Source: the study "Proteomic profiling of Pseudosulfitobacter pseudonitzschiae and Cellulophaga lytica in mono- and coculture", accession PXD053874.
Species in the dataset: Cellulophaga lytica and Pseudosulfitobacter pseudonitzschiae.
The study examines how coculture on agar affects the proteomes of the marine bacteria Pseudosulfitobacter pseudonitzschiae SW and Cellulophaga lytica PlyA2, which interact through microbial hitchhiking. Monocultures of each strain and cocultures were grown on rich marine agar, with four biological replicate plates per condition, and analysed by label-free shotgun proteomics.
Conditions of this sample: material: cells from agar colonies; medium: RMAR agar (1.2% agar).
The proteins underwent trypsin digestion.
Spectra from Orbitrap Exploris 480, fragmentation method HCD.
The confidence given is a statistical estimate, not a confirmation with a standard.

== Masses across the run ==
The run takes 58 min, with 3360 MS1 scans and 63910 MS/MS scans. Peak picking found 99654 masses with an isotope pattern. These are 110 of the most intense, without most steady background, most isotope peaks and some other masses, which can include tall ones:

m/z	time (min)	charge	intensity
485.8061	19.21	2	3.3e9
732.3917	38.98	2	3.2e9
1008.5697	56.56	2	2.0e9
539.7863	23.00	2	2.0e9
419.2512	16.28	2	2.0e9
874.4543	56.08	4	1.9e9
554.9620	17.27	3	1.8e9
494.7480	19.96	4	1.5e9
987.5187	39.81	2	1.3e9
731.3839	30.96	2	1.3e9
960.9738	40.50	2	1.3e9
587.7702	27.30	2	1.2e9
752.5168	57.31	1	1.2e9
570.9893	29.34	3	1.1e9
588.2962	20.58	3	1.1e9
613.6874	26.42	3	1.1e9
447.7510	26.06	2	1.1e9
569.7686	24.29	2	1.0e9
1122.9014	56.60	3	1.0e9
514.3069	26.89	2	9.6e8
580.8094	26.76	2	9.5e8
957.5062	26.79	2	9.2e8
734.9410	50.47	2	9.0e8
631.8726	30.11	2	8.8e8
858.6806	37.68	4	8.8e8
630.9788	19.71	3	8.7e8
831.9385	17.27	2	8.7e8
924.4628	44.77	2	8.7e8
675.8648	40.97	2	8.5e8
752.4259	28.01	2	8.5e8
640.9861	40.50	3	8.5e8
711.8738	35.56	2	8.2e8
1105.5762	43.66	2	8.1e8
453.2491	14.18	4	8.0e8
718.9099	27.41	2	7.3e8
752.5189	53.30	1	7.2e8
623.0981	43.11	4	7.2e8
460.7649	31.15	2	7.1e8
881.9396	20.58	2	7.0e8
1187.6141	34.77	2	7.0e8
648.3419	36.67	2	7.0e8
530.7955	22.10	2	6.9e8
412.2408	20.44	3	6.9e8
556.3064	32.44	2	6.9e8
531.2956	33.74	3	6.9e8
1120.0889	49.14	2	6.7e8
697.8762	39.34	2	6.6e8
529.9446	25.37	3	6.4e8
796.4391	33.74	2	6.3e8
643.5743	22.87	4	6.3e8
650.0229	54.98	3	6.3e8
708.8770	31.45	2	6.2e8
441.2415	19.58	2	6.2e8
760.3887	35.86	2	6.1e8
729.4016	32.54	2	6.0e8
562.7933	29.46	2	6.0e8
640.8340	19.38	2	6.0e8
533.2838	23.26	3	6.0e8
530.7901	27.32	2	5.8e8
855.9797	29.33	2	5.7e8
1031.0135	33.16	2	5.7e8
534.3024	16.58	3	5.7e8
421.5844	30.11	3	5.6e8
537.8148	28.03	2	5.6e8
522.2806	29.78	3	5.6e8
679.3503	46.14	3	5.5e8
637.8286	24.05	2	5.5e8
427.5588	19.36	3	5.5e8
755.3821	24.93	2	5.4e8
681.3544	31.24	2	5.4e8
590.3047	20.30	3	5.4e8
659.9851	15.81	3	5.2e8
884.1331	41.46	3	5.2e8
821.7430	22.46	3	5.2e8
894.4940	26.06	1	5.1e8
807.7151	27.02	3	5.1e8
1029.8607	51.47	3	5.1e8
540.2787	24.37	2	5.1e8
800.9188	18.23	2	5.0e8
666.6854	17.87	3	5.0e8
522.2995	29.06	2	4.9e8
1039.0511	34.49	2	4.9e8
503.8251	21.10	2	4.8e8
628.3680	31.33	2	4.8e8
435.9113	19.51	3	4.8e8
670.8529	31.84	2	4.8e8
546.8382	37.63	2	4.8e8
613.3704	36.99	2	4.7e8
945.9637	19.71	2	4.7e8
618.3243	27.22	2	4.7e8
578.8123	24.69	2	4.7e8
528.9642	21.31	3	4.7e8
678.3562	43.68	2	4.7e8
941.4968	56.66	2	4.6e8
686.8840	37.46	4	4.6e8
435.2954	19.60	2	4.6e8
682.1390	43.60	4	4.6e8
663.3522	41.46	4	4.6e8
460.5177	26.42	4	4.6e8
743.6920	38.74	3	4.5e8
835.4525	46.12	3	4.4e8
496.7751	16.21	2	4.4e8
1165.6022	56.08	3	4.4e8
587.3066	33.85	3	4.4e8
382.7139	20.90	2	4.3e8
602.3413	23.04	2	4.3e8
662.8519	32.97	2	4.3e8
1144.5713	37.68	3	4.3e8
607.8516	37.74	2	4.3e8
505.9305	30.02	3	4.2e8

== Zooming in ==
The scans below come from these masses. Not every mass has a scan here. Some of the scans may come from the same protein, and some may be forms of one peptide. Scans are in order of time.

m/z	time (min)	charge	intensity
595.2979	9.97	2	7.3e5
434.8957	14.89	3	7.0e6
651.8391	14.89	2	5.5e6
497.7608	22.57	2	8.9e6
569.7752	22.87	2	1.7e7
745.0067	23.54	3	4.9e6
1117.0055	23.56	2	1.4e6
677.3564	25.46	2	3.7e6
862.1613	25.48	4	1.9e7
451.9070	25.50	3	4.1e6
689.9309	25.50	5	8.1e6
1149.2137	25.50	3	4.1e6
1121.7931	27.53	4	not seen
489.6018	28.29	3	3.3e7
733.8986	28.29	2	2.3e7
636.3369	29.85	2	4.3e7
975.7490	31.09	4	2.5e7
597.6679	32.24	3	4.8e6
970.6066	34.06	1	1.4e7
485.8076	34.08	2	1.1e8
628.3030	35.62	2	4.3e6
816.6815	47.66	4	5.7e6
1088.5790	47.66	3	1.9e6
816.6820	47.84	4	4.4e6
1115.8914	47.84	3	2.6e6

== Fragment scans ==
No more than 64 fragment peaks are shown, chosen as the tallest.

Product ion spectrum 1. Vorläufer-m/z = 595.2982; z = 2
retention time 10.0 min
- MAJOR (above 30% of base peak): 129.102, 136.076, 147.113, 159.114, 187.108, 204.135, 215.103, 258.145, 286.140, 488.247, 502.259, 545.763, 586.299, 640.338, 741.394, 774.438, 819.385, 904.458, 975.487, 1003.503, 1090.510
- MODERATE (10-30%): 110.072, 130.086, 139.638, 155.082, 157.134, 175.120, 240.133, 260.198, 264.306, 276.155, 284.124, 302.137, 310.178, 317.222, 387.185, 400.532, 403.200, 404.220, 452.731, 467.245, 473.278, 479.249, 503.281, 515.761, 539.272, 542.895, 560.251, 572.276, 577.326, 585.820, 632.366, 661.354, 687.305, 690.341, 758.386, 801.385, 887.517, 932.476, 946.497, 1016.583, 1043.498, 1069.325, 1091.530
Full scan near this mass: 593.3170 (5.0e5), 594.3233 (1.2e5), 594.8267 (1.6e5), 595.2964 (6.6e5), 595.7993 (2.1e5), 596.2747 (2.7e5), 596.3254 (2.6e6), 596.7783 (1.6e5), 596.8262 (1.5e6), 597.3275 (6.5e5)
Possible peptides: {"VDAYTHVQEK": "99%"}
From: Thioredoxin peroxidase (Celly_3027, F0RCW2)
Annotation: 110.072 (imm. H), 129.102 (y1-H2O+), 130.086 (y1-NH3+), 136.076 (imm. Y), 147.113 (y1+), 187.108 (a2+), 215.103 (b2+), 258.145 (a3+), 276.155 (y2+), 286.140 (b3+), 387.185 (y3-NH3+), 404.220 (y3+), 452.731 (y7++), 479.249 (y8-H2O++), 488.247 (y8++), 503.281 (y4+), 545.763 (y9++), 586.299 (prec-H2O++), 640.338 (y5+), 687.305 (b6+), 741.394 (y6+), 904.458 (y7+), 975.487 (y8+), 1090.510 (y9+)

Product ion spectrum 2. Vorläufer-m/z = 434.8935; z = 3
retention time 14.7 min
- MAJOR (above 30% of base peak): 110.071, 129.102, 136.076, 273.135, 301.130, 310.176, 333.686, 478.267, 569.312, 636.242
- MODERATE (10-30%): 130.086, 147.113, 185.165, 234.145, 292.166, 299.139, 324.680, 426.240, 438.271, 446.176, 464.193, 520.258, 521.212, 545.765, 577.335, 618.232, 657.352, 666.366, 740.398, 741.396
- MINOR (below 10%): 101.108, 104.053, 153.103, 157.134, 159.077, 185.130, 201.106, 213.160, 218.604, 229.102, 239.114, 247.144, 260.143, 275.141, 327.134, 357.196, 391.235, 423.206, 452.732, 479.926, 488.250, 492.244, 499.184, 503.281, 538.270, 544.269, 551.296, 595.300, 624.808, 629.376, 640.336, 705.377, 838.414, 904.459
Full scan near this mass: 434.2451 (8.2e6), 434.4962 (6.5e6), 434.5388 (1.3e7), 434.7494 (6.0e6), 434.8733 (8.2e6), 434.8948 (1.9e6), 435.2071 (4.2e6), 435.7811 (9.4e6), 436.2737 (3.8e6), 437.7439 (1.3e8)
Relative to scan 1, the neutral mass is about 113.08 Da heavier. The peaks in common include that scan's y1+, y4+, y5+, y6+, y7+, y7++, y8++ and y9++.
Possible peptides: {"LVDAYTHVQEK": "99%"}
From: Thioredoxin peroxidase (Celly_3027, F0RCW2)
Annotation: 101.108 (imm. K), 110.071 (imm. H), 129.102 (y1-H2O+), 130.086 (y1-NH3+), 136.076 (imm. Y), 147.113 (y1+), 185.165 (a2+), 213.160 (b2+), 310.176 (b3-H2O+), 452.732 (y7++), 488.250 (y8++), 503.281 (y4+), 544.269 (b5-H2O+), 545.765 (y9++), 595.300 (y10++), 640.336 (y5+), 741.396 (y6+), 904.459 (y7+)
Another precursor seems to contribute: HYYGDPMKYK (3+, m/z 434.54): 301.130 (b2+), 438.271 (y3+), 464.193 (b3+), 569.312 (y4+), 636.242 (b5+), 666.366 (y5+), 838.414 (y7+)

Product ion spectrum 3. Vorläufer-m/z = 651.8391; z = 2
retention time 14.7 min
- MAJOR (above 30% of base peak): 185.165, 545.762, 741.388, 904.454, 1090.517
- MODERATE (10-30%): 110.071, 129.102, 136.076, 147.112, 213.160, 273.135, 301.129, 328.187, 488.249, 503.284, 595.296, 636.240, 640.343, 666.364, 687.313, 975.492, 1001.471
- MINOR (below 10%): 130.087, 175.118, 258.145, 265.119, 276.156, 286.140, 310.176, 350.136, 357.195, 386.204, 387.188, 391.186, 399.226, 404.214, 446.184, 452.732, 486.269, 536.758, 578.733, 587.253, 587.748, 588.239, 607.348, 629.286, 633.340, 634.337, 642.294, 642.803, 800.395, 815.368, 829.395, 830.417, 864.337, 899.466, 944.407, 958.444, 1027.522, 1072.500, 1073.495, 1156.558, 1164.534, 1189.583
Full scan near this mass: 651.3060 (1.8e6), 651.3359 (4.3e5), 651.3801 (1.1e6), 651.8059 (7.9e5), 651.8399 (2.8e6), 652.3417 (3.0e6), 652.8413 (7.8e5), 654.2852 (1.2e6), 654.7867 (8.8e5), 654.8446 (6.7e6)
The same neutral mass as scan 2, in a different charge state and at about the same time. Recurring here: that scan's y4+, y5+, y6+, y7+, y7++, y8++, y9++ and y10++.
Possible peptides: {"LVDAYTHVQEK": "99%"}
From: Thioredoxin peroxidase (Celly_3027, F0RCW2)
Annotation: 110.071 (imm. H), 129.102 (y1-H2O+), 130.087 (y1-NH3+), 136.076 (imm. Y), 147.112 (y1+), 185.165 (a2+), 213.160 (b2+), 258.145 (y2-H2O+), 265.119 (int. YT), 276.156 (y2+), 286.140 (int. VDA), 310.176 (b3-H2O+), 328.187 (b3+), 350.136 (int. DAY), 386.204 (y3-H2O+), 387.188 (y3-NH3+), 399.226 (b4+), 404.214 (y3+), 452.732 (y7++), 488.249 (y8++), 503.284 (y4+), 536.758 (y9-H2O++), 545.762 (y9++), 595.296 (y10++), 640.343 (y5+), 741.388 (y6+), 800.395 (b7+), 899.466 (b8+), 904.454 (y7+), 975.492 (y8+), 1027.522 (b9+), 1072.500 (y9-H2O+), 1073.495 (y9-NH3+), 1090.517 (y9+), 1156.558 (b10+), 1189.583 (y10+)
Another precursor seems to contribute: HYYGDPMKYK (2+, m/z 651.30): 301.129 (b2+), 636.240 (b5+), 666.364 (y5+), 864.337 (b7+), 1001.471 (y8+), 1164.534 (y9+)

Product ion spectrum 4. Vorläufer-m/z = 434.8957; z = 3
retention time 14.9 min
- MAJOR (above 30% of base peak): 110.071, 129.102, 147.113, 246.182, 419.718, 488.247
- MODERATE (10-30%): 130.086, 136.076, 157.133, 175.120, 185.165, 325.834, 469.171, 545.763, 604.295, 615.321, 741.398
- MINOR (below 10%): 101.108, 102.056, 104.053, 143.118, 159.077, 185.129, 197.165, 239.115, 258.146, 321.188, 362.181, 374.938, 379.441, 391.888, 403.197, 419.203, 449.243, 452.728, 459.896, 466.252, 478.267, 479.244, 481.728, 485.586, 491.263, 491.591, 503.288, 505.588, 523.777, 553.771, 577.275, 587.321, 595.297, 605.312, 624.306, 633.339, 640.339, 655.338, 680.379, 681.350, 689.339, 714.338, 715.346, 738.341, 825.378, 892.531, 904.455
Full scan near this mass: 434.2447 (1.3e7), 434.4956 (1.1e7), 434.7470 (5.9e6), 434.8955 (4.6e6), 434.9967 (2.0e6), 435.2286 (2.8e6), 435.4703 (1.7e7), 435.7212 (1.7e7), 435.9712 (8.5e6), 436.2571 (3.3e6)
The same neutral mass as scan 3, at another charge and at about the same time. Shared peaks include that scan's y4+, y5+, y6+, y7+, y7++, y8++, y9++ and y10++.
Possible peptides: {"LVDAYTHVQEK": "99%"}
From: Thioredoxin peroxidase (Celly_3027, F0RCW2)
Annotation: 101.108 (imm. K), 102.056 (imm. E), 110.071 (imm. H), 129.102 (y1-H2O+), 130.086 (y1-NH3+), 136.076 (imm. Y), 147.113 (y1+), 185.165 (a2+), 239.115 (int. TH), 258.146 (y2-H2O+), 325.834 (y8+++), 452.728 (y7++), 479.244 (y8-H2O++), 488.247 (y8++), 503.288 (y4+), 545.763 (y9++), 595.297 (y10++), 640.339 (y5+), 741.398 (y6+), 904.455 (y7+)

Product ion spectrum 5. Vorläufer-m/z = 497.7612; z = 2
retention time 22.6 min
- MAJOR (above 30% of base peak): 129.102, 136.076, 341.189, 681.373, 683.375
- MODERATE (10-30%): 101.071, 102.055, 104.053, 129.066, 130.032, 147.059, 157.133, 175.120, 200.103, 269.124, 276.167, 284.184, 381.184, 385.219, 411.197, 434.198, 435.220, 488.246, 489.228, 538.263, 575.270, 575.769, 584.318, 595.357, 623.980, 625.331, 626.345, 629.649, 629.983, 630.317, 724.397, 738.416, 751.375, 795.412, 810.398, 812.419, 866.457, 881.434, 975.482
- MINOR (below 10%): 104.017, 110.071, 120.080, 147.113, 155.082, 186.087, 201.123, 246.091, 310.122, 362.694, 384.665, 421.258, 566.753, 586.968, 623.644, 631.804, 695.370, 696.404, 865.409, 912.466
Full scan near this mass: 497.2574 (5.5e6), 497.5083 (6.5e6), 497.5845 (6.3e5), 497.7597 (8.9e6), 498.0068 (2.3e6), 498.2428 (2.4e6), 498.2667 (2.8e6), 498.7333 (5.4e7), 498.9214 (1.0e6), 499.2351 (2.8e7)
Possible peptides: {"IADFISNSK": "80%", "other": "20%"}
From: ATP-dependent dethiobiotin synthetase BioD (bioD, F0RER1), if the peptide is right
Annotation: 120.080 (imm. F), 129.102 (y1-H2O+), 147.113 (y1+), 157.133 (a2+), 435.220 (y4+), 695.370 (y6+), 810.398 (y7+), 881.434 (y8+)

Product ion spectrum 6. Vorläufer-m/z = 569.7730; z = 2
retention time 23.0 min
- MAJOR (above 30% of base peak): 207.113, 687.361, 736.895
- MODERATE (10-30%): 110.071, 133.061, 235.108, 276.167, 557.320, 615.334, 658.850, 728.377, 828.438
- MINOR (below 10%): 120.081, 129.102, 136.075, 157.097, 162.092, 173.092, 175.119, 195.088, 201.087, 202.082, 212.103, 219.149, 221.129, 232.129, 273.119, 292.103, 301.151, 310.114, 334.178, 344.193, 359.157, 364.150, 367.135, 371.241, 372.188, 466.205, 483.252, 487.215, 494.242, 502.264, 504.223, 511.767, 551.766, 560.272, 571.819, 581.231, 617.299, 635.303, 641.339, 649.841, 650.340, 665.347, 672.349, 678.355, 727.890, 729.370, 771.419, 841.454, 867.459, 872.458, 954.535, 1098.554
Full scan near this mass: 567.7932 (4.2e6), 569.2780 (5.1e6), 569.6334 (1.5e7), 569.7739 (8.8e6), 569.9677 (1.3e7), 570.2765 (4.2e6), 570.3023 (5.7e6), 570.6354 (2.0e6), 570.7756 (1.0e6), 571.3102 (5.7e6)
Possible peptides: {"GTAEYLASNVN": "90%"}
From: Thioredoxin peroxidase (Celly_3027, F0RCW2)
Annotation: 133.061 (y1+), 136.075 (imm. Y), 212.103 (b3-H2O+), 232.129 (y2+), 359.157 (b4+), 487.215 (y5-NH3+), 617.299 (b6-H2O+), 635.303 (b6+)

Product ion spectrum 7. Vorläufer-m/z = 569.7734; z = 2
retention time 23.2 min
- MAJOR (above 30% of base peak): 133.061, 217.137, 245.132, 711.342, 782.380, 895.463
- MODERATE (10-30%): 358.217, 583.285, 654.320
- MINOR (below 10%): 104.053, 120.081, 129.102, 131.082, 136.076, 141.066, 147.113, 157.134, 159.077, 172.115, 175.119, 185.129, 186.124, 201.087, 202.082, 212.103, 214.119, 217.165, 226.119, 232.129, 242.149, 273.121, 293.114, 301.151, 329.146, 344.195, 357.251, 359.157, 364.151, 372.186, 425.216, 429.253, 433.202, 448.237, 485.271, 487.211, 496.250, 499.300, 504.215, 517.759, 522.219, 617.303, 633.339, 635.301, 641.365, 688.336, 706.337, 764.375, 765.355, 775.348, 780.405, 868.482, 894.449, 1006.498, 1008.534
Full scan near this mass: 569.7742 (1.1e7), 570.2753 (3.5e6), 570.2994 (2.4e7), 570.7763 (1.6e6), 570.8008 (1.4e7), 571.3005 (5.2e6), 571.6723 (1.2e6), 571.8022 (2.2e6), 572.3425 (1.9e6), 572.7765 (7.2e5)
The same precursor as scan 6 and at about the same time. The peaks in common include scan 6's b4+, b6+, y1+ and y2+.
Possible peptides: {"GTAEYLASNVN": "99%"}
From: Thioredoxin peroxidase (Celly_3027, F0RCW2)
Annotation: 131.082 (a2+), 133.061 (y1+), 136.076 (imm. Y), 141.066 (b2-H2O+), 159.077 (b2+), 212.103 (b3-H2O+), 214.119 (y2-H2O+), 232.129 (y2+), 329.146 (y3-NH3+), 359.157 (b4+), 433.202 (y4+), 487.211 (y5-NH3+), 504.215 (b5-H2O+), 522.219 (b5+), 617.303 (b6-H2O+), 635.301 (b6+), 688.336 (b7-H2O+), 706.337 (b7+), 775.348 (b8-H2O+), 1006.498 (b10+)
Another precursor seems to contribute: MIIAGASAYSR (2+, m/z 570.30): 175.119 (y1+), 245.132 (b2+), 358.217 (b3+), 425.216 (y3+), 429.253 (b4+), 496.250 (y4+), 583.285 (y5+), 654.320 (y6+), 711.342 (y7+), 782.380 (y8+), 895.463 (y9+)

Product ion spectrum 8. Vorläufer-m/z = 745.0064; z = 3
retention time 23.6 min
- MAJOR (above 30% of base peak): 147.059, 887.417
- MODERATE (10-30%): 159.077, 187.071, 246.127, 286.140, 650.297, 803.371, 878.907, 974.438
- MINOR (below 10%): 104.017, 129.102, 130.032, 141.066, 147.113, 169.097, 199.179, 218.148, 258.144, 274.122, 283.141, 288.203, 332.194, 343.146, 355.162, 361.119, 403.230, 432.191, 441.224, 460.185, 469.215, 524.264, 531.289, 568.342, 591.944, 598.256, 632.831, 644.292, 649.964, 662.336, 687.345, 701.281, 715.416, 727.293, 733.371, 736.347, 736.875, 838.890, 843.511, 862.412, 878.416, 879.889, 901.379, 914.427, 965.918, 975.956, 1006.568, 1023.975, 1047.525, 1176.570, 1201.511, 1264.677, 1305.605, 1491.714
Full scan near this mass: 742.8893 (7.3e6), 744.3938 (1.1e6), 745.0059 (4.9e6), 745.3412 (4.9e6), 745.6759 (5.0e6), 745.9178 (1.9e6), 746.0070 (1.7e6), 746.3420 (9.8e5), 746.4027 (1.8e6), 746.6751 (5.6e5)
Possible peptides: {"GEVC[+71.0371]PANWEEGKEAMQANAK": "90%"}
From: Thioredoxin peroxidase (Celly_3027, F0RCW2)
Annotation: 129.102 (y1-H2O+), 147.113 (y1+), 159.077 (a2+), 169.097 (int. PA), 187.071 (b2+), 218.148 (y2+), 246.127 (int. VC[+71.0371]-CO), 258.144 (a3+), 274.122 (int. VC[+71.0371]), 283.141 (int. PAN), 286.140 (b3+), 332.194 (y3+), 343.146 (int. C[+71.0371]PA), 403.230 (y4+), 432.191 (a4+), 460.185 (b4+), 524.264 (y10++), 531.289 (y5+), 649.964 (y17+++), 650.297 (y17+++ isotope), 662.336 (y6+), 733.371 (y7+), 803.371 (y14++), 838.890 (y15++), 862.412 (y8+), 878.416 (y16-H2O++), 878.907 (y16-NH3++), 887.417 (y16++), 965.918 (y17-NH3++), 974.438 (y17++), 1023.975 (y18++), 1047.525 (y10+), 1176.570 (y11+), 1305.605 (y12+)

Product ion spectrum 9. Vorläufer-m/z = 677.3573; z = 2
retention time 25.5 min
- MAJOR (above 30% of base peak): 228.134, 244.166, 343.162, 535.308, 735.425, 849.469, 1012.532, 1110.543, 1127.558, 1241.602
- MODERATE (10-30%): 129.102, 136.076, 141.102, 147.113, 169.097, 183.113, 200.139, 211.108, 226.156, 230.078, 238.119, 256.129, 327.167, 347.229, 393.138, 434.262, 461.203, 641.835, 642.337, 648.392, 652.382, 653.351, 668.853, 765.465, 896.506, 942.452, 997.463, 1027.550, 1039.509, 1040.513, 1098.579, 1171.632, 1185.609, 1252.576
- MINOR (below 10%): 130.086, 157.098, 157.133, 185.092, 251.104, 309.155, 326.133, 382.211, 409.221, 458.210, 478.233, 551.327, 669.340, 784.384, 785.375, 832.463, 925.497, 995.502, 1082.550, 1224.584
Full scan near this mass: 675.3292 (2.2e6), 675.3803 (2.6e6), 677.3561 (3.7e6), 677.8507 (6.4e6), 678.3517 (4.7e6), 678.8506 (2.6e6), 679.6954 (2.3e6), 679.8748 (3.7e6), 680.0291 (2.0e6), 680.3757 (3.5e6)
Possible peptides: {"APSAMMLTHGIPK": "99%"}
From: DoxX family protein (Celly_2778, F0RB18)
Annotation: 129.102 (y1-H2O+), 130.086 (y1-NH3+), 141.102 (a2+), 147.113 (y1+), 169.097 (b2+), 226.156 (y2-H2O+), 228.134 (a3+), 238.119 (b3-H2O+), 244.166 (y2+), 256.129 (b3+), 309.155 (b4-H2O+), 327.167 (b4+), 409.221 (int. LTHG), 458.210 (b5+), 551.327 (y5+), 641.835 (y12++), 642.337 (y12++ isotope), 652.382 (y6+), 668.853 (prec-NH3++), 765.465 (y7+), 785.375 (b8-H2O+), 896.506 (y8+), 997.463 (b10+), 1027.550 (y9+), 1082.550 (a11+), 1098.579 (y10+), 1110.543 (b11+), 1185.609 (y11+)

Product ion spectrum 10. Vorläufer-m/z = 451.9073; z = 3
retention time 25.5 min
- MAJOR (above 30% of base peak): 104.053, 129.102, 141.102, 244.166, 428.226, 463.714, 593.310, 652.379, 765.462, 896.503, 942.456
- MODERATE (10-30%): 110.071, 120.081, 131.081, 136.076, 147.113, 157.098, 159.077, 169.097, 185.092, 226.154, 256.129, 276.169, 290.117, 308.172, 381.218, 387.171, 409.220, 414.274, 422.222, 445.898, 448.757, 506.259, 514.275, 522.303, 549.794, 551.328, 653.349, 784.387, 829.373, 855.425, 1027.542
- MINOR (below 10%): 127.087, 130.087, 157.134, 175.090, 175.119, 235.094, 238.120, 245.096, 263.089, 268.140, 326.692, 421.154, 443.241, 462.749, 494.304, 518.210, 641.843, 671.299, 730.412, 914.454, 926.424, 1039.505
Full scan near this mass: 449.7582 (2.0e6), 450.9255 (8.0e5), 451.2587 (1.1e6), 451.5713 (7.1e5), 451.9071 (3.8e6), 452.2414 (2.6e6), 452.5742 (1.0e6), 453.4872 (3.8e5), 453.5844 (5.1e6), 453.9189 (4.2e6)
The same neutral mass as scan 9, at another charge and at about the same time. The peaks in common include that scan's b3+, y1+, y2+, y5+, y6+, y7+, y8+ and y9+.
Possible peptides: {"APSAMMLTHGIPK": "99%"}
From: DoxX family protein (Celly_2778, F0RB18)
Annotation: 104.053 (imm. M), 110.071 (imm. H), 129.102 (y1-H2O+), 130.087 (y1-NH3+), 131.081 (int. SA-CO), 141.102 (a2+), 147.113 (y1+), 157.098 (int. PS-CO), 159.077 (int. SA), 169.097 (b2+), 185.092 (int. PS), 226.154 (y2-H2O+), 235.094 (int. MM-CO), 238.120 (b3-H2O+), 244.166 (y2+), 256.129 (b3+), 263.089 (int. MM), 276.169 (y5++), 290.117 (int. SAM), 308.172 (int. HGI), 326.692 (y6++), 387.171 (int. PSAM), 409.220 (int. LTHG), 414.274 (y4+), 421.154 (int. SAMM), 428.226 (y12+++), 445.898 (prec-H2O+++), 448.757 (y8++), 514.275 (y9++), 518.210 (int. PSAMM), 549.794 (y10++), 551.328 (y5+), 593.310 (y11++), 652.379 (y6+), 765.462 (y7+), 896.503 (y8+), 1027.542 (y9+)

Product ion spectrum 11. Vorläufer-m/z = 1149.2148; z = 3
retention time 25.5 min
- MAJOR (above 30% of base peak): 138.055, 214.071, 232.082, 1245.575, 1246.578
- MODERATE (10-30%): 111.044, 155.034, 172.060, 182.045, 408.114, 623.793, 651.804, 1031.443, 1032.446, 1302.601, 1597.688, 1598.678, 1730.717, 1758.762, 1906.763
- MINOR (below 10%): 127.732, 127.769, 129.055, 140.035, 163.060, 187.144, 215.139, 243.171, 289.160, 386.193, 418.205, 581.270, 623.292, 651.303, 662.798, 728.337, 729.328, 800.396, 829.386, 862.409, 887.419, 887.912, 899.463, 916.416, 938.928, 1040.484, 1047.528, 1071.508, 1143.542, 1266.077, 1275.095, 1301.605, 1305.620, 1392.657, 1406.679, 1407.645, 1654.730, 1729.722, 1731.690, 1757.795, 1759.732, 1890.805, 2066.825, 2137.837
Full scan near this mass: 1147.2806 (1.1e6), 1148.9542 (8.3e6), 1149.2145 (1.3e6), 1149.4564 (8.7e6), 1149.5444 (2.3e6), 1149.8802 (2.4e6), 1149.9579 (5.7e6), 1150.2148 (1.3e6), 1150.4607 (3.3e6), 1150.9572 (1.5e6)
Against scan 8, this peptide measures about 1212.63 Da heavier. The peaks in common include scan 8's y8+, y10+, y12+ and y16++.
Possible peptides: {"LVDAYTHVQEKGEVCPANWEEGKEAMQANAK": "85%", "other": "15%"}
From: Thioredoxin peroxidase (Celly_3027, F0RCW2)
Annotation: 800.396 (b7+), 862.409 (y8+), 887.419 (y16++), 899.463 (b8+), 938.928 (y17++), 1047.528 (y10+), 1143.542 (prec-NH3+++), 1305.620 (y12+), 1392.657 (b25++)

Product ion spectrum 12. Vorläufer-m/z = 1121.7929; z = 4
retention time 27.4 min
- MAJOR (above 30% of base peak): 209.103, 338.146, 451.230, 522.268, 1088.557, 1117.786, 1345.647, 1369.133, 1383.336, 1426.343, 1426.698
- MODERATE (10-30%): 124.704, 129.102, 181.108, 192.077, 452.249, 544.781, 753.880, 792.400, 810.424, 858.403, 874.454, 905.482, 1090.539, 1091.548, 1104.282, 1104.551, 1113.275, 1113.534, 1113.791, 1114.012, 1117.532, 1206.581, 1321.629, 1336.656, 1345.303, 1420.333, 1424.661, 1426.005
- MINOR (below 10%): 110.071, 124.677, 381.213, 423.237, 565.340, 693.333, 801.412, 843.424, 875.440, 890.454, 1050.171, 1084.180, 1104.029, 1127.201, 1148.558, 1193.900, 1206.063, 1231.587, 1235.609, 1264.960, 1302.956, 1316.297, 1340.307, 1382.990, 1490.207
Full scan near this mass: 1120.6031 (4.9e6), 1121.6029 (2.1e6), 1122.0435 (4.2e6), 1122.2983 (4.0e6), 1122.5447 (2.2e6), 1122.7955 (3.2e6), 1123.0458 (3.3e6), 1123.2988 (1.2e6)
Possible peptides: no peptide assigned

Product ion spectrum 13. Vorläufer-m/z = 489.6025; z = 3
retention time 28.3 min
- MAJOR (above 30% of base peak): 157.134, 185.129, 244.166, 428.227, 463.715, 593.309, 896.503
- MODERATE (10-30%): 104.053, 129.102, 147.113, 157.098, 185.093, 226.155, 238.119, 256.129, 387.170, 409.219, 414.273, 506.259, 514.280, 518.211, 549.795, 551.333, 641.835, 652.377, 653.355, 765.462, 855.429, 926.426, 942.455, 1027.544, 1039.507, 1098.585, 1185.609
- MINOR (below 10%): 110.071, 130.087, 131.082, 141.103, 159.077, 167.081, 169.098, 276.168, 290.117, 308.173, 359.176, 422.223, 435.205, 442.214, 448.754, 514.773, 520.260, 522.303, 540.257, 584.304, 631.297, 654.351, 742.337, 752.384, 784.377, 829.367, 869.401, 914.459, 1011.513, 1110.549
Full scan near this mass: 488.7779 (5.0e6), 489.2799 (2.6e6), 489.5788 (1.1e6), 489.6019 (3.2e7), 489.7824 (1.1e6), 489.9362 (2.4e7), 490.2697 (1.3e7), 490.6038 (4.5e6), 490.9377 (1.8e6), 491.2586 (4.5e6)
Against scan 10, the neutral mass is about 113.09 Da heavier. Recurring here: scan 10's y7+, y8+, y8++, y9+, y9++, y10++, y11++ and y12+++.
Possible peptides: {"IAPSAMMLTHGIPK": "99%"}
From: DoxX family protein (Celly_2778, F0RB18)
Annotation: 104.053 (imm. M), 110.071 (imm. H), 129.102 (y1-H2O+), 130.087 (y1-NH3+), 131.082 (int. SA-CO), 141.103 (int. AP-CO), 147.113 (y1+), 157.098 (int. PS-CO), 157.134 (a2+), 159.077 (int. SA), 167.081 (int. PS-H2O), 169.098 (int. AP), 185.093 (int. PS), 185.129 (b2+), 226.155 (y2-H2O+), 238.119 (int. APS-H2O), 244.166 (y2+), 256.129 (int. APS), 276.168 (y5++), 290.117 (int. SAM), 308.173 (int. HGI), 387.170 (int. PSAM), 409.219 (int. LTHG), 414.273 (y4+), 428.227 (y12+++), 448.754 (y8++), 514.280 (y9++), 518.211 (int. PSAMM), 549.795 (y10++), 551.333 (y5+), 584.304 (y11-H2O++), 593.309 (y11++), 631.297 (int. PSAMML), 641.835 (y12++), 652.377 (y6+), 765.462 (y7+), 896.503 (y8+), 1027.544 (y9+), 1098.585 (y10+), 1110.549 (b11+), 1185.609 (y11+)

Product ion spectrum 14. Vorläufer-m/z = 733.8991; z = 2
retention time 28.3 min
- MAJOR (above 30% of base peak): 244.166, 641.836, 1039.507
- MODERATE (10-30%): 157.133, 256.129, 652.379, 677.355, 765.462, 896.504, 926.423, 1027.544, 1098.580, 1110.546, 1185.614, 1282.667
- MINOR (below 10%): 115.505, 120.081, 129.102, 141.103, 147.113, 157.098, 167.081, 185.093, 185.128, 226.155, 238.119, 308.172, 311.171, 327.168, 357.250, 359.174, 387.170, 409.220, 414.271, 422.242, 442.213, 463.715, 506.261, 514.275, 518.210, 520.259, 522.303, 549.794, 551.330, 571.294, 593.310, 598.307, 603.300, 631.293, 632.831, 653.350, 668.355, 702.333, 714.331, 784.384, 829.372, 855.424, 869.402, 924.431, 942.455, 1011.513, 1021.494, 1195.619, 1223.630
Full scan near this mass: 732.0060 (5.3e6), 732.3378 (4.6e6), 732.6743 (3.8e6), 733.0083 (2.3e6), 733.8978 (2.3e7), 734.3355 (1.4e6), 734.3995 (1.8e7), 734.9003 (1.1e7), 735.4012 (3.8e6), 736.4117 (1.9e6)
Same neutral mass as scan 13, in a different charge state and at about the same time. Recurring here: that scan's y8+, y9+, y9++, y10+, y10++, y11+, y11++ and y12++.
Possible peptides: {"IAPSAMMLTHGIPK": "99%"}
From: DoxX family protein (Celly_2778, F0RB18)
Annotation: 129.102 (y1-H2O+), 147.113 (y1+), 157.098 (int. PS-CO), 157.133 (a2+), 167.081 (int. PS-H2O), 185.093 (int. PS), 185.128 (b2+), 226.155 (y2-H2O+), 238.119 (int. APS-H2O), 244.166 (y2+), 256.129 (int. APS), 308.172 (int. HGI), 327.168 (int. APSA), 357.250 (y3+), 387.170 (int. PSAM), 409.220 (int. LTHG), 414.271 (y4+), 422.242 (b5-H2O+), 514.275 (y9++), 518.210 (int. PSAMM), 549.794 (y10++), 551.330 (y5+), 571.294 (b6+), 593.310 (y11++), 631.293 (int. PSAMML), 632.831 (y12-H2O++), 641.836 (y12++), 652.379 (y6+), 668.355 (y13-H2O++), 677.355 (y13++), 702.333 (b7+), 765.462 (y7+), 896.504 (y8+), 1027.544 (y9+), 1098.580 (y10+), 1110.546 (b11+), 1185.614 (y11+), 1223.630 (b12+), 1282.667 (y12+)

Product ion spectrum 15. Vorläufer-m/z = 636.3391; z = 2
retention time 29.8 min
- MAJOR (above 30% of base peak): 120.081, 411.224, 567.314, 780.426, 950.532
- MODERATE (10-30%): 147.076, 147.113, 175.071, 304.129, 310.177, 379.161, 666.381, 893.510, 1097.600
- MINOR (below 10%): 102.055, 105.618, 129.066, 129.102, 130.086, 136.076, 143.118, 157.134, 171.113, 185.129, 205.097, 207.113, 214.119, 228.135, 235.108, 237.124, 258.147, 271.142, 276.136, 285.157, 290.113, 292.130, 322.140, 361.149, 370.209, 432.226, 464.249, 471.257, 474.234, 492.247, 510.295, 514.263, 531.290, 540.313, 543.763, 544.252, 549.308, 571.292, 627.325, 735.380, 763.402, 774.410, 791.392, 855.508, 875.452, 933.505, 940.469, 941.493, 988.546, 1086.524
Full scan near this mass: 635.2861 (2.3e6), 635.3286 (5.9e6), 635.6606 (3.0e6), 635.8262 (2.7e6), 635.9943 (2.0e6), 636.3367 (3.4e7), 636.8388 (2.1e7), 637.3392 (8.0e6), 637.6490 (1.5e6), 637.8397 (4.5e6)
Possible peptides: not identified

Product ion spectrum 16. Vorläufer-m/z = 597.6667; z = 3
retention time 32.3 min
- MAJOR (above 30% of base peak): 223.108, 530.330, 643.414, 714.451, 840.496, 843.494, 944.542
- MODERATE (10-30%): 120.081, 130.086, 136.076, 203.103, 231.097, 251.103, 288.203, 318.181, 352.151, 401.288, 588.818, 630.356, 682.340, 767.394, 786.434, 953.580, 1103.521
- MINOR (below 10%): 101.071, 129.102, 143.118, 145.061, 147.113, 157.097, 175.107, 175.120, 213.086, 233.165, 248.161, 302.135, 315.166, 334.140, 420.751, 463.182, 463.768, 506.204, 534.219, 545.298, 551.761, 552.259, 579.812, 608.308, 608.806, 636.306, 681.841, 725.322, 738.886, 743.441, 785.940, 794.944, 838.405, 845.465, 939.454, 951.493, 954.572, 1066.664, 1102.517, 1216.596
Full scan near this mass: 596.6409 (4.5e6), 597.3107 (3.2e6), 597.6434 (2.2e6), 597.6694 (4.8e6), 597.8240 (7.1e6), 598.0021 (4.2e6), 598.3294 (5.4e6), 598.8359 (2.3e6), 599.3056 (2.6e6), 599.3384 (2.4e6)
Possible peptides: {"TTQEQHILPLNDIIR": "99%"}
From: Two component transcriptional regulator, LytTR family (Celly_3077, F0RDF2)
Annotation: 101.071 (imm. Q), 175.107 (a2+), 175.120 (y1+), 203.103 (b2+), 288.203 (y2+), 401.288 (y3+), 420.751 (y7++), 630.356 (y5+), 725.322 (b6+), 743.441 (y6+), 785.940 (y13-H2O++), 786.434 (y13-NH3++), 794.944 (y13++), 838.405 (b7+), 840.496 (y7+), 845.465 (y14++), 951.493 (b8+), 953.580 (y8+), 1066.664 (y9+)

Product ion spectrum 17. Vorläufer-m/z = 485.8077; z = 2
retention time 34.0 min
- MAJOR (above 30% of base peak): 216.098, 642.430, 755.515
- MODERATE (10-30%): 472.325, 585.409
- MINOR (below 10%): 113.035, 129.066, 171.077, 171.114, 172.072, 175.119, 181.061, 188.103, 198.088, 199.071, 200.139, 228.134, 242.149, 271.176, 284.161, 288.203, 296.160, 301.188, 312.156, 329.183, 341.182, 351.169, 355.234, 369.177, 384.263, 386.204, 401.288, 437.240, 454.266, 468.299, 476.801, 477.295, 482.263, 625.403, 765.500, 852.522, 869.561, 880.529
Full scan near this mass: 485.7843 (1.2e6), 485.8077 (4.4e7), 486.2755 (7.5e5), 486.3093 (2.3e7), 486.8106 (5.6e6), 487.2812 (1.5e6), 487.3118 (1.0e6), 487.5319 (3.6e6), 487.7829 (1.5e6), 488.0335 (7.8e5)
Possible peptides: {"TNIGLALLR": "99%"}
From: DoxX family protein (Celly_2778, F0RB18)
Annotation: 171.114 (int. IG), 175.119 (y1+), 188.103 (a2+), 198.088 (b2-H2O+), 199.071 (b2-NH3+), 200.139 (int. NI-CO), 216.098 (b2+), 228.134 (int. NI), 242.149 (int. GLA), 271.176 (y2-NH3+), 288.203 (y2+), 301.188 (a3+), 312.156 (b3-NH3+), 329.183 (b3+), 355.234 (int. IGLA), 369.177 (b4-NH3+), 384.263 (y3-NH3+), 386.204 (b4+), 401.288 (y3+), 472.325 (y4+), 476.801 (prec-H2O++), 477.295 (prec-NH3++), 482.263 (b5-NH3+), 585.409 (y5+), 625.403 (y6-NH3+), 642.430 (y6+), 755.515 (y7+), 869.561 (y8+)

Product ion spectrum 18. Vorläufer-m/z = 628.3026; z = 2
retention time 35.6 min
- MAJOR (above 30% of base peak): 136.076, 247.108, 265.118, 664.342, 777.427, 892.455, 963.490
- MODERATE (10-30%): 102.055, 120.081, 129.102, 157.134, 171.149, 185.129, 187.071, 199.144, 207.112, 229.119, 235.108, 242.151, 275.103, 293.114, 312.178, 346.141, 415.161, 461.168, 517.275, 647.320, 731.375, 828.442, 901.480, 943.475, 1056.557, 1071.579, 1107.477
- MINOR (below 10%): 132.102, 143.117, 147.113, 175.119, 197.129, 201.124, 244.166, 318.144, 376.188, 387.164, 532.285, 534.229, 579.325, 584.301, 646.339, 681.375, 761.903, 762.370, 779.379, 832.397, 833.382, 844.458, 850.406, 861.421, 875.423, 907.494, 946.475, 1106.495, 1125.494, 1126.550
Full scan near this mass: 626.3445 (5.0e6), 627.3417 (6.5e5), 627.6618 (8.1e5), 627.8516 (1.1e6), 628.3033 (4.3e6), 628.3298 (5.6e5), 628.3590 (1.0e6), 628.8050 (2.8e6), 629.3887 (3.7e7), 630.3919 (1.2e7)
Possible peptides: {"EYADLFRDNL": "99%"}
From: ATP-dependent dethiobiotin synthetase BioD (bioD, F0RER1)
Annotation: 102.055 (a1+), 120.081 (imm. F), 132.102 (y1+), 136.076 (imm. Y), 187.071 (int. AD), 207.112 (int. YA-CO), 229.119 (y2-NH3+), 235.108 (int. YA), 265.118 (a2+), 275.103 (b2-H2O+), 293.114 (b2+), 346.141 (b3-H2O+), 376.188 (int. DLF), 461.168 (b4-H2O+), 517.275 (y4+), 532.285 (int. DLFR), 647.320 (y5-NH3+), 664.342 (y5+), 777.427 (y6+), 875.423 (y7-NH3+), 892.455 (y7+), 963.490 (y8+), 1106.495 (b9-H2O+), 1107.477 (b9-NH3+), 1126.550 (y9+)

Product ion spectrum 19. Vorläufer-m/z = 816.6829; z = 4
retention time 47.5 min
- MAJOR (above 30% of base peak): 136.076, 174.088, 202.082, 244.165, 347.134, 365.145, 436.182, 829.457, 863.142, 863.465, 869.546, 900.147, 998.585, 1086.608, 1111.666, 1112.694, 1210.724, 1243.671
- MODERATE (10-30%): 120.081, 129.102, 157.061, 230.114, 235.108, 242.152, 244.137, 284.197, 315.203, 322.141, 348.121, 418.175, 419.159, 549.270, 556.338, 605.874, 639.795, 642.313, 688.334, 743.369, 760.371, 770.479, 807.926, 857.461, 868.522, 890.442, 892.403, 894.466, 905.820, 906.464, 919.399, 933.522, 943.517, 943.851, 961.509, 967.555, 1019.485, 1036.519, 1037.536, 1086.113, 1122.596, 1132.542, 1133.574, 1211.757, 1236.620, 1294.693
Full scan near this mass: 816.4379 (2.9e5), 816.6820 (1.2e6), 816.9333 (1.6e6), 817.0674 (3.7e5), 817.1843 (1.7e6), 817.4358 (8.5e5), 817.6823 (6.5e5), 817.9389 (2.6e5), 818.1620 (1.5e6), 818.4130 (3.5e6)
Possible peptides: {"NSYALQTPMSPHAAAEIDGVVIEVDKIVAPK": "99%"}
From: ATP-dependent dethiobiotin synthetase BioD (bioD, F0RER1)
Annotation: 129.102 (y1-H2O+), 136.076 (imm. Y), 174.088 (a2+), 202.082 (b2+), 230.114 (int. QT), 235.108 (int. YA), 242.152 (int. LQ), 244.165 (y2+), 284.197 (int. IVA), 315.203 (y3+), 322.141 (int. SYA), 347.134 (b3-H2O+), 348.121 (b3-NH3+), 365.145 (b3+), 418.175 (b4-H2O+), 419.159 (b4-NH3+), 436.182 (b4+), 549.270 (b5+), 556.338 (y10++), 605.874 (y11++), 760.371 (b7-H2O+), 770.479 (y7+), 829.457 (y24+++), 863.142 (y25+++), 869.546 (y8+), 905.820 (y26+++), 933.522 (y18++), 943.517 (y27+++), 943.851 (y27+++ isotope), 998.585 (y9+), 1086.113 (y21++), 1086.608 (y21++ isotope), 1111.666 (y10+), 1133.574 (b22++), 1210.724 (y11+), 1243.671 (y24++)

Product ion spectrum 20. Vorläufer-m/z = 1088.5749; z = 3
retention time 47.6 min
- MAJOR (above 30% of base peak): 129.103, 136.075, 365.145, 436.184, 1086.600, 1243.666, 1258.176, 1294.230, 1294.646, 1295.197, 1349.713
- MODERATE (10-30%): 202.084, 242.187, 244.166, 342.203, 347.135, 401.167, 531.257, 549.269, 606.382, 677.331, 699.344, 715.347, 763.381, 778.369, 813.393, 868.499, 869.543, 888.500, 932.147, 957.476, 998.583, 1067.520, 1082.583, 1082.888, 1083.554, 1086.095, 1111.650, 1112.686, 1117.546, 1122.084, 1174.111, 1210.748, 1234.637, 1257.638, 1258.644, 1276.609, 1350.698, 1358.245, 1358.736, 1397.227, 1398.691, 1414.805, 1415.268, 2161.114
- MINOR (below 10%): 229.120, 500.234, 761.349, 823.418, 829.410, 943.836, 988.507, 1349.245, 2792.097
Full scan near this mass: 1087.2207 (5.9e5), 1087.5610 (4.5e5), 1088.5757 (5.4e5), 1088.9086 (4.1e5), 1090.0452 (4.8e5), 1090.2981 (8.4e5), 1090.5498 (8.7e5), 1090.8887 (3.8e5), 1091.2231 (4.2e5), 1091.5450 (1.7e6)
The same neutral mass as scan 19, in a different charge state and at about the same time. The peaks in common include that scan's b4+, b5+, y2+, y8+, y9+, y11+, y21++ and y24++.
Possible peptides: {"NSYALQTPMSPHAAAEIDGVVIEVDKIVAPK": "90%"}
From: ATP-dependent dethiobiotin synthetase BioD (bioD, F0RER1)
Annotation: 129.103 (y1-H2O+), 136.075 (imm. Y), 202.084 (b2+), 229.120 (int. ID), 242.187 (int. KI), 244.166 (y2+), 342.203 (int. VIE), 347.135 (b3-H2O+), 365.145 (b3+), 436.184 (b4+), 531.257 (b5-H2O+), 549.269 (b5+), 677.331 (b6+), 761.349 (b7-NH3+), 778.369 (b7+), 869.543 (y8+), 998.583 (y9+), 1082.583 (prec-H2O+++), 1082.888 (prec-NH3+++), 1086.095 (y21++), 1086.600 (y21++ isotope), 1210.748 (y11+), 1243.666 (y24++), 1349.713 (y26-NH3++), 1358.245 (y26++), 1358.736 (y26++ isotope)

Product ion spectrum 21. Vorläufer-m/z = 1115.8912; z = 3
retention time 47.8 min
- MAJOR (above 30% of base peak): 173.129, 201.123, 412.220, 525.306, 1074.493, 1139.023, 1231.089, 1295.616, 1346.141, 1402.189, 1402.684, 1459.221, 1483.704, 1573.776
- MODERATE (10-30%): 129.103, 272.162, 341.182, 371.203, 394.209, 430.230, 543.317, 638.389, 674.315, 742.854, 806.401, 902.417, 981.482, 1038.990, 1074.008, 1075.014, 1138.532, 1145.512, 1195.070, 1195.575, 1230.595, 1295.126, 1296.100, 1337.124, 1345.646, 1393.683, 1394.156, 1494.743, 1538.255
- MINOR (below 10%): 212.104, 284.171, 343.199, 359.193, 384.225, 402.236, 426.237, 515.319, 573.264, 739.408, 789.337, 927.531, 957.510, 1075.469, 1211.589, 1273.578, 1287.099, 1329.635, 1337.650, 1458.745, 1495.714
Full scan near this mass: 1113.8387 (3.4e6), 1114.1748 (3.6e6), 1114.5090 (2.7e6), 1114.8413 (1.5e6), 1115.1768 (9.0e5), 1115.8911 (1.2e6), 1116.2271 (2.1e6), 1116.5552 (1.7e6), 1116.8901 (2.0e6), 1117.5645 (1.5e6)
Possible peptides: {"TVASAILTEALEADYWKPIQAGDLDTSDSHK": "99%"}
From: ATP-dependent dethiobiotin synthetase BioD (bioD, F0RER1)
Annotation: 129.103 (y1-H2O+), 173.129 (a2+), 201.123 (b2+), 272.162 (b3+), 284.171 (y2+), 341.182 (b4-H2O+), 343.199 (int. ASAI), 359.193 (b4+), 371.203 (y3+), 402.236 (a5+), 412.220 (b5-H2O+), 430.230 (b5+), 515.319 (a6+), 525.306 (b6-H2O+), 543.317 (b6+), 573.264 (y5+), 638.389 (b7-H2O+), 674.315 (y6+), 789.337 (y7+), 806.401 (y15++), 902.417 (y8+), 957.510 (b10+), 1074.008 (y19++), 1138.532 (y20++), 1145.512 (y11+), 1195.070 (y21++), 1195.575 (y21++ isotope), 1230.595 (y22++), 1231.089 (y22++ isotope), 1273.578 (y12+), 1295.126 (y23++), 1337.124 (y24-NH3++), 1345.646 (y24++), 1393.683 (y25-NH3++), 1402.189 (y25++), 1402.684 (y25++ isotope), 1458.745 (y26++), 1483.704 (y14+)

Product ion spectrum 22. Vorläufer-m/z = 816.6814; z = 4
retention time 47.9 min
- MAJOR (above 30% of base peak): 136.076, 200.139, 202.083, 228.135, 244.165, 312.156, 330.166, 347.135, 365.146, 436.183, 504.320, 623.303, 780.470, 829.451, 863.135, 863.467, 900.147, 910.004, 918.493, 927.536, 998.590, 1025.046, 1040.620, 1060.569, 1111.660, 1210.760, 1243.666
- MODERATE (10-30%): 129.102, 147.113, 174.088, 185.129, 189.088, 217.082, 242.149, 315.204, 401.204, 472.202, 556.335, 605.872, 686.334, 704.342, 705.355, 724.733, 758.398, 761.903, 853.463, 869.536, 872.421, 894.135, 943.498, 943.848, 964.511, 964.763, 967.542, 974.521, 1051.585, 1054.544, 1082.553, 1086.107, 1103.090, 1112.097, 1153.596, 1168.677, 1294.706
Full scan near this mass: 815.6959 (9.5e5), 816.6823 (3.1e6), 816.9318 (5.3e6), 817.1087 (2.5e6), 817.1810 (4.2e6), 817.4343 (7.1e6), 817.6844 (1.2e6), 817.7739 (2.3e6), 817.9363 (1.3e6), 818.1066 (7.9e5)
Same precursor as scan 19 and at about the same time. Shared peaks include that scan's y10+, y10++, y11++, y21++, y24++, y24+++, y25+++ and y27+++.
Possible peptides: {"NSYALQTPMSPHAAAEIDGVVIEVDKIVAPK": "90%"}
From: ATP-dependent dethiobiotin synthetase BioD (bioD, F0RER1)
Annotation: 129.102 (y1-H2O+), 136.076 (imm. Y), 147.113 (y1+), 174.088 (a2+), 202.083 (b2+), 244.165 (y2+), 315.204 (y3+), 347.135 (b3-H2O+), 365.146 (b3+), 436.183 (b4+), 556.335 (y10++), 605.872 (y11++), 829.451 (y24+++), 863.135 (y25+++), 863.467 (y25+++ isotope), 869.536 (y8+), 943.498 (y27+++), 998.590 (y9+), 1086.107 (y21++), 1111.660 (y10+), 1210.760 (y11+), 1243.666 (y24++)
Another precursor seems to contribute: DTLATELNVLADFKPVVPESYK (3+, m/z 817.10): 217.082 (b2+), 330.166 (b3+), 401.204 (b4+), 623.303 (y5+), 918.493 (y8+)

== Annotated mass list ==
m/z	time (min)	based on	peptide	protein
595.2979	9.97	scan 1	VDAYTHVQEK	Thioredoxin peroxidase (F0RCW2)
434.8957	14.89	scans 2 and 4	LVDAYTHVQEK	Thioredoxin peroxidase (F0RCW2)
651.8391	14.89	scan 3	LVDAYTHVQEK	Thioredoxin peroxidase (F0RCW2)
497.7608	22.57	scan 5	IADFISNSK (uncertain)	bioD, if the peptide is right
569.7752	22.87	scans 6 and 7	GTAEYLASNVN	Thioredoxin peroxidase (F0RCW2)
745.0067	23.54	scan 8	GEVC[+71.0371]PANWEEGKEAMQANAK	Thioredoxin peroxidase (F0RCW2)
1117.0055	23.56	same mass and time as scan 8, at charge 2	GEVC[+71.0371]PANWEEGKEAMQANAK	Thioredoxin peroxidase (F0RCW2)
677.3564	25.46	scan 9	APSAMMLTHGIPK	DoxX family protein (F0RB18)
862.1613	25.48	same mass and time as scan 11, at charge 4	LVDAYTHVQEKGEVCPANWEEGKEAMQANAK	Thioredoxin peroxidase (F0RCW2)
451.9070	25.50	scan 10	APSAMMLTHGIPK	DoxX family protein (F0RB18)
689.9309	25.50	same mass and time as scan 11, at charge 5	LVDAYTHVQEKGEVCPANWEEGKEAMQANAK	Thioredoxin peroxidase (F0RCW2)
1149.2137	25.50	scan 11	LVDAYTHVQEKGEVCPANWEEGKEAMQANAK	Thioredoxin peroxidase (F0RCW2)
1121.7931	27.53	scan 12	unknown	-
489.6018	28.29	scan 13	IAPSAMMLTHGIPK	DoxX family protein (F0RB18)
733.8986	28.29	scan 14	IAPSAMMLTHGIPK	DoxX family protein (F0RB18)
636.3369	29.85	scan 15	unknown	-
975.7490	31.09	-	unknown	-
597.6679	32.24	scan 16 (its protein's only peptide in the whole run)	TTQEQHILPLNDIIR	Two component transcriptional regulator, LytTR family (F0RDF2) (rests on one peptide)
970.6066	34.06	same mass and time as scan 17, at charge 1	TNIGLALLR	DoxX family protein (F0RB18)
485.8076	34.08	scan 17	TNIGLALLR	DoxX family protein (F0RB18)
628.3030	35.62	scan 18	EYADLFRDNL	bioD
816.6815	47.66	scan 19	NSYALQTPMSPHAAAEIDGVVIEVDKIVAPK	bioD
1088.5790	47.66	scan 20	NSYALQTPMSPHAAAEIDGVVIEVDKIVAPK	bioD
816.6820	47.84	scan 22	NSYALQTPMSPHAAAEIDGVVIEVDKIVAPK	bioD
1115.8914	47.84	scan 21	TVASAILTEALEADYWKPIQAGDLDTSDSHK	bioD

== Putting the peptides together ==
- Scans 1, 2, 3, 4, 6, 7, 8 and 11: 5 peptides of Thioredoxin peroxidase (Celly_3027, F0RCW2). These scans cover residues 173-214 of its 214 residues.
- Scans 9, 10, 13, 14 and 17: 3 peptides of DoxX family protein (Celly_2778, F0RB18). These scans cover residues 7-29 of its 126 residues.
- Scans 18, 19, 20, 21 and 22: 3 peptides of ATP-dependent dethiobiotin synthetase BioD (bioD, F0RER1). These scans cover residues 18-48, 63-93 and 195-204 of its 204 residues. Scan 5 may belong here too.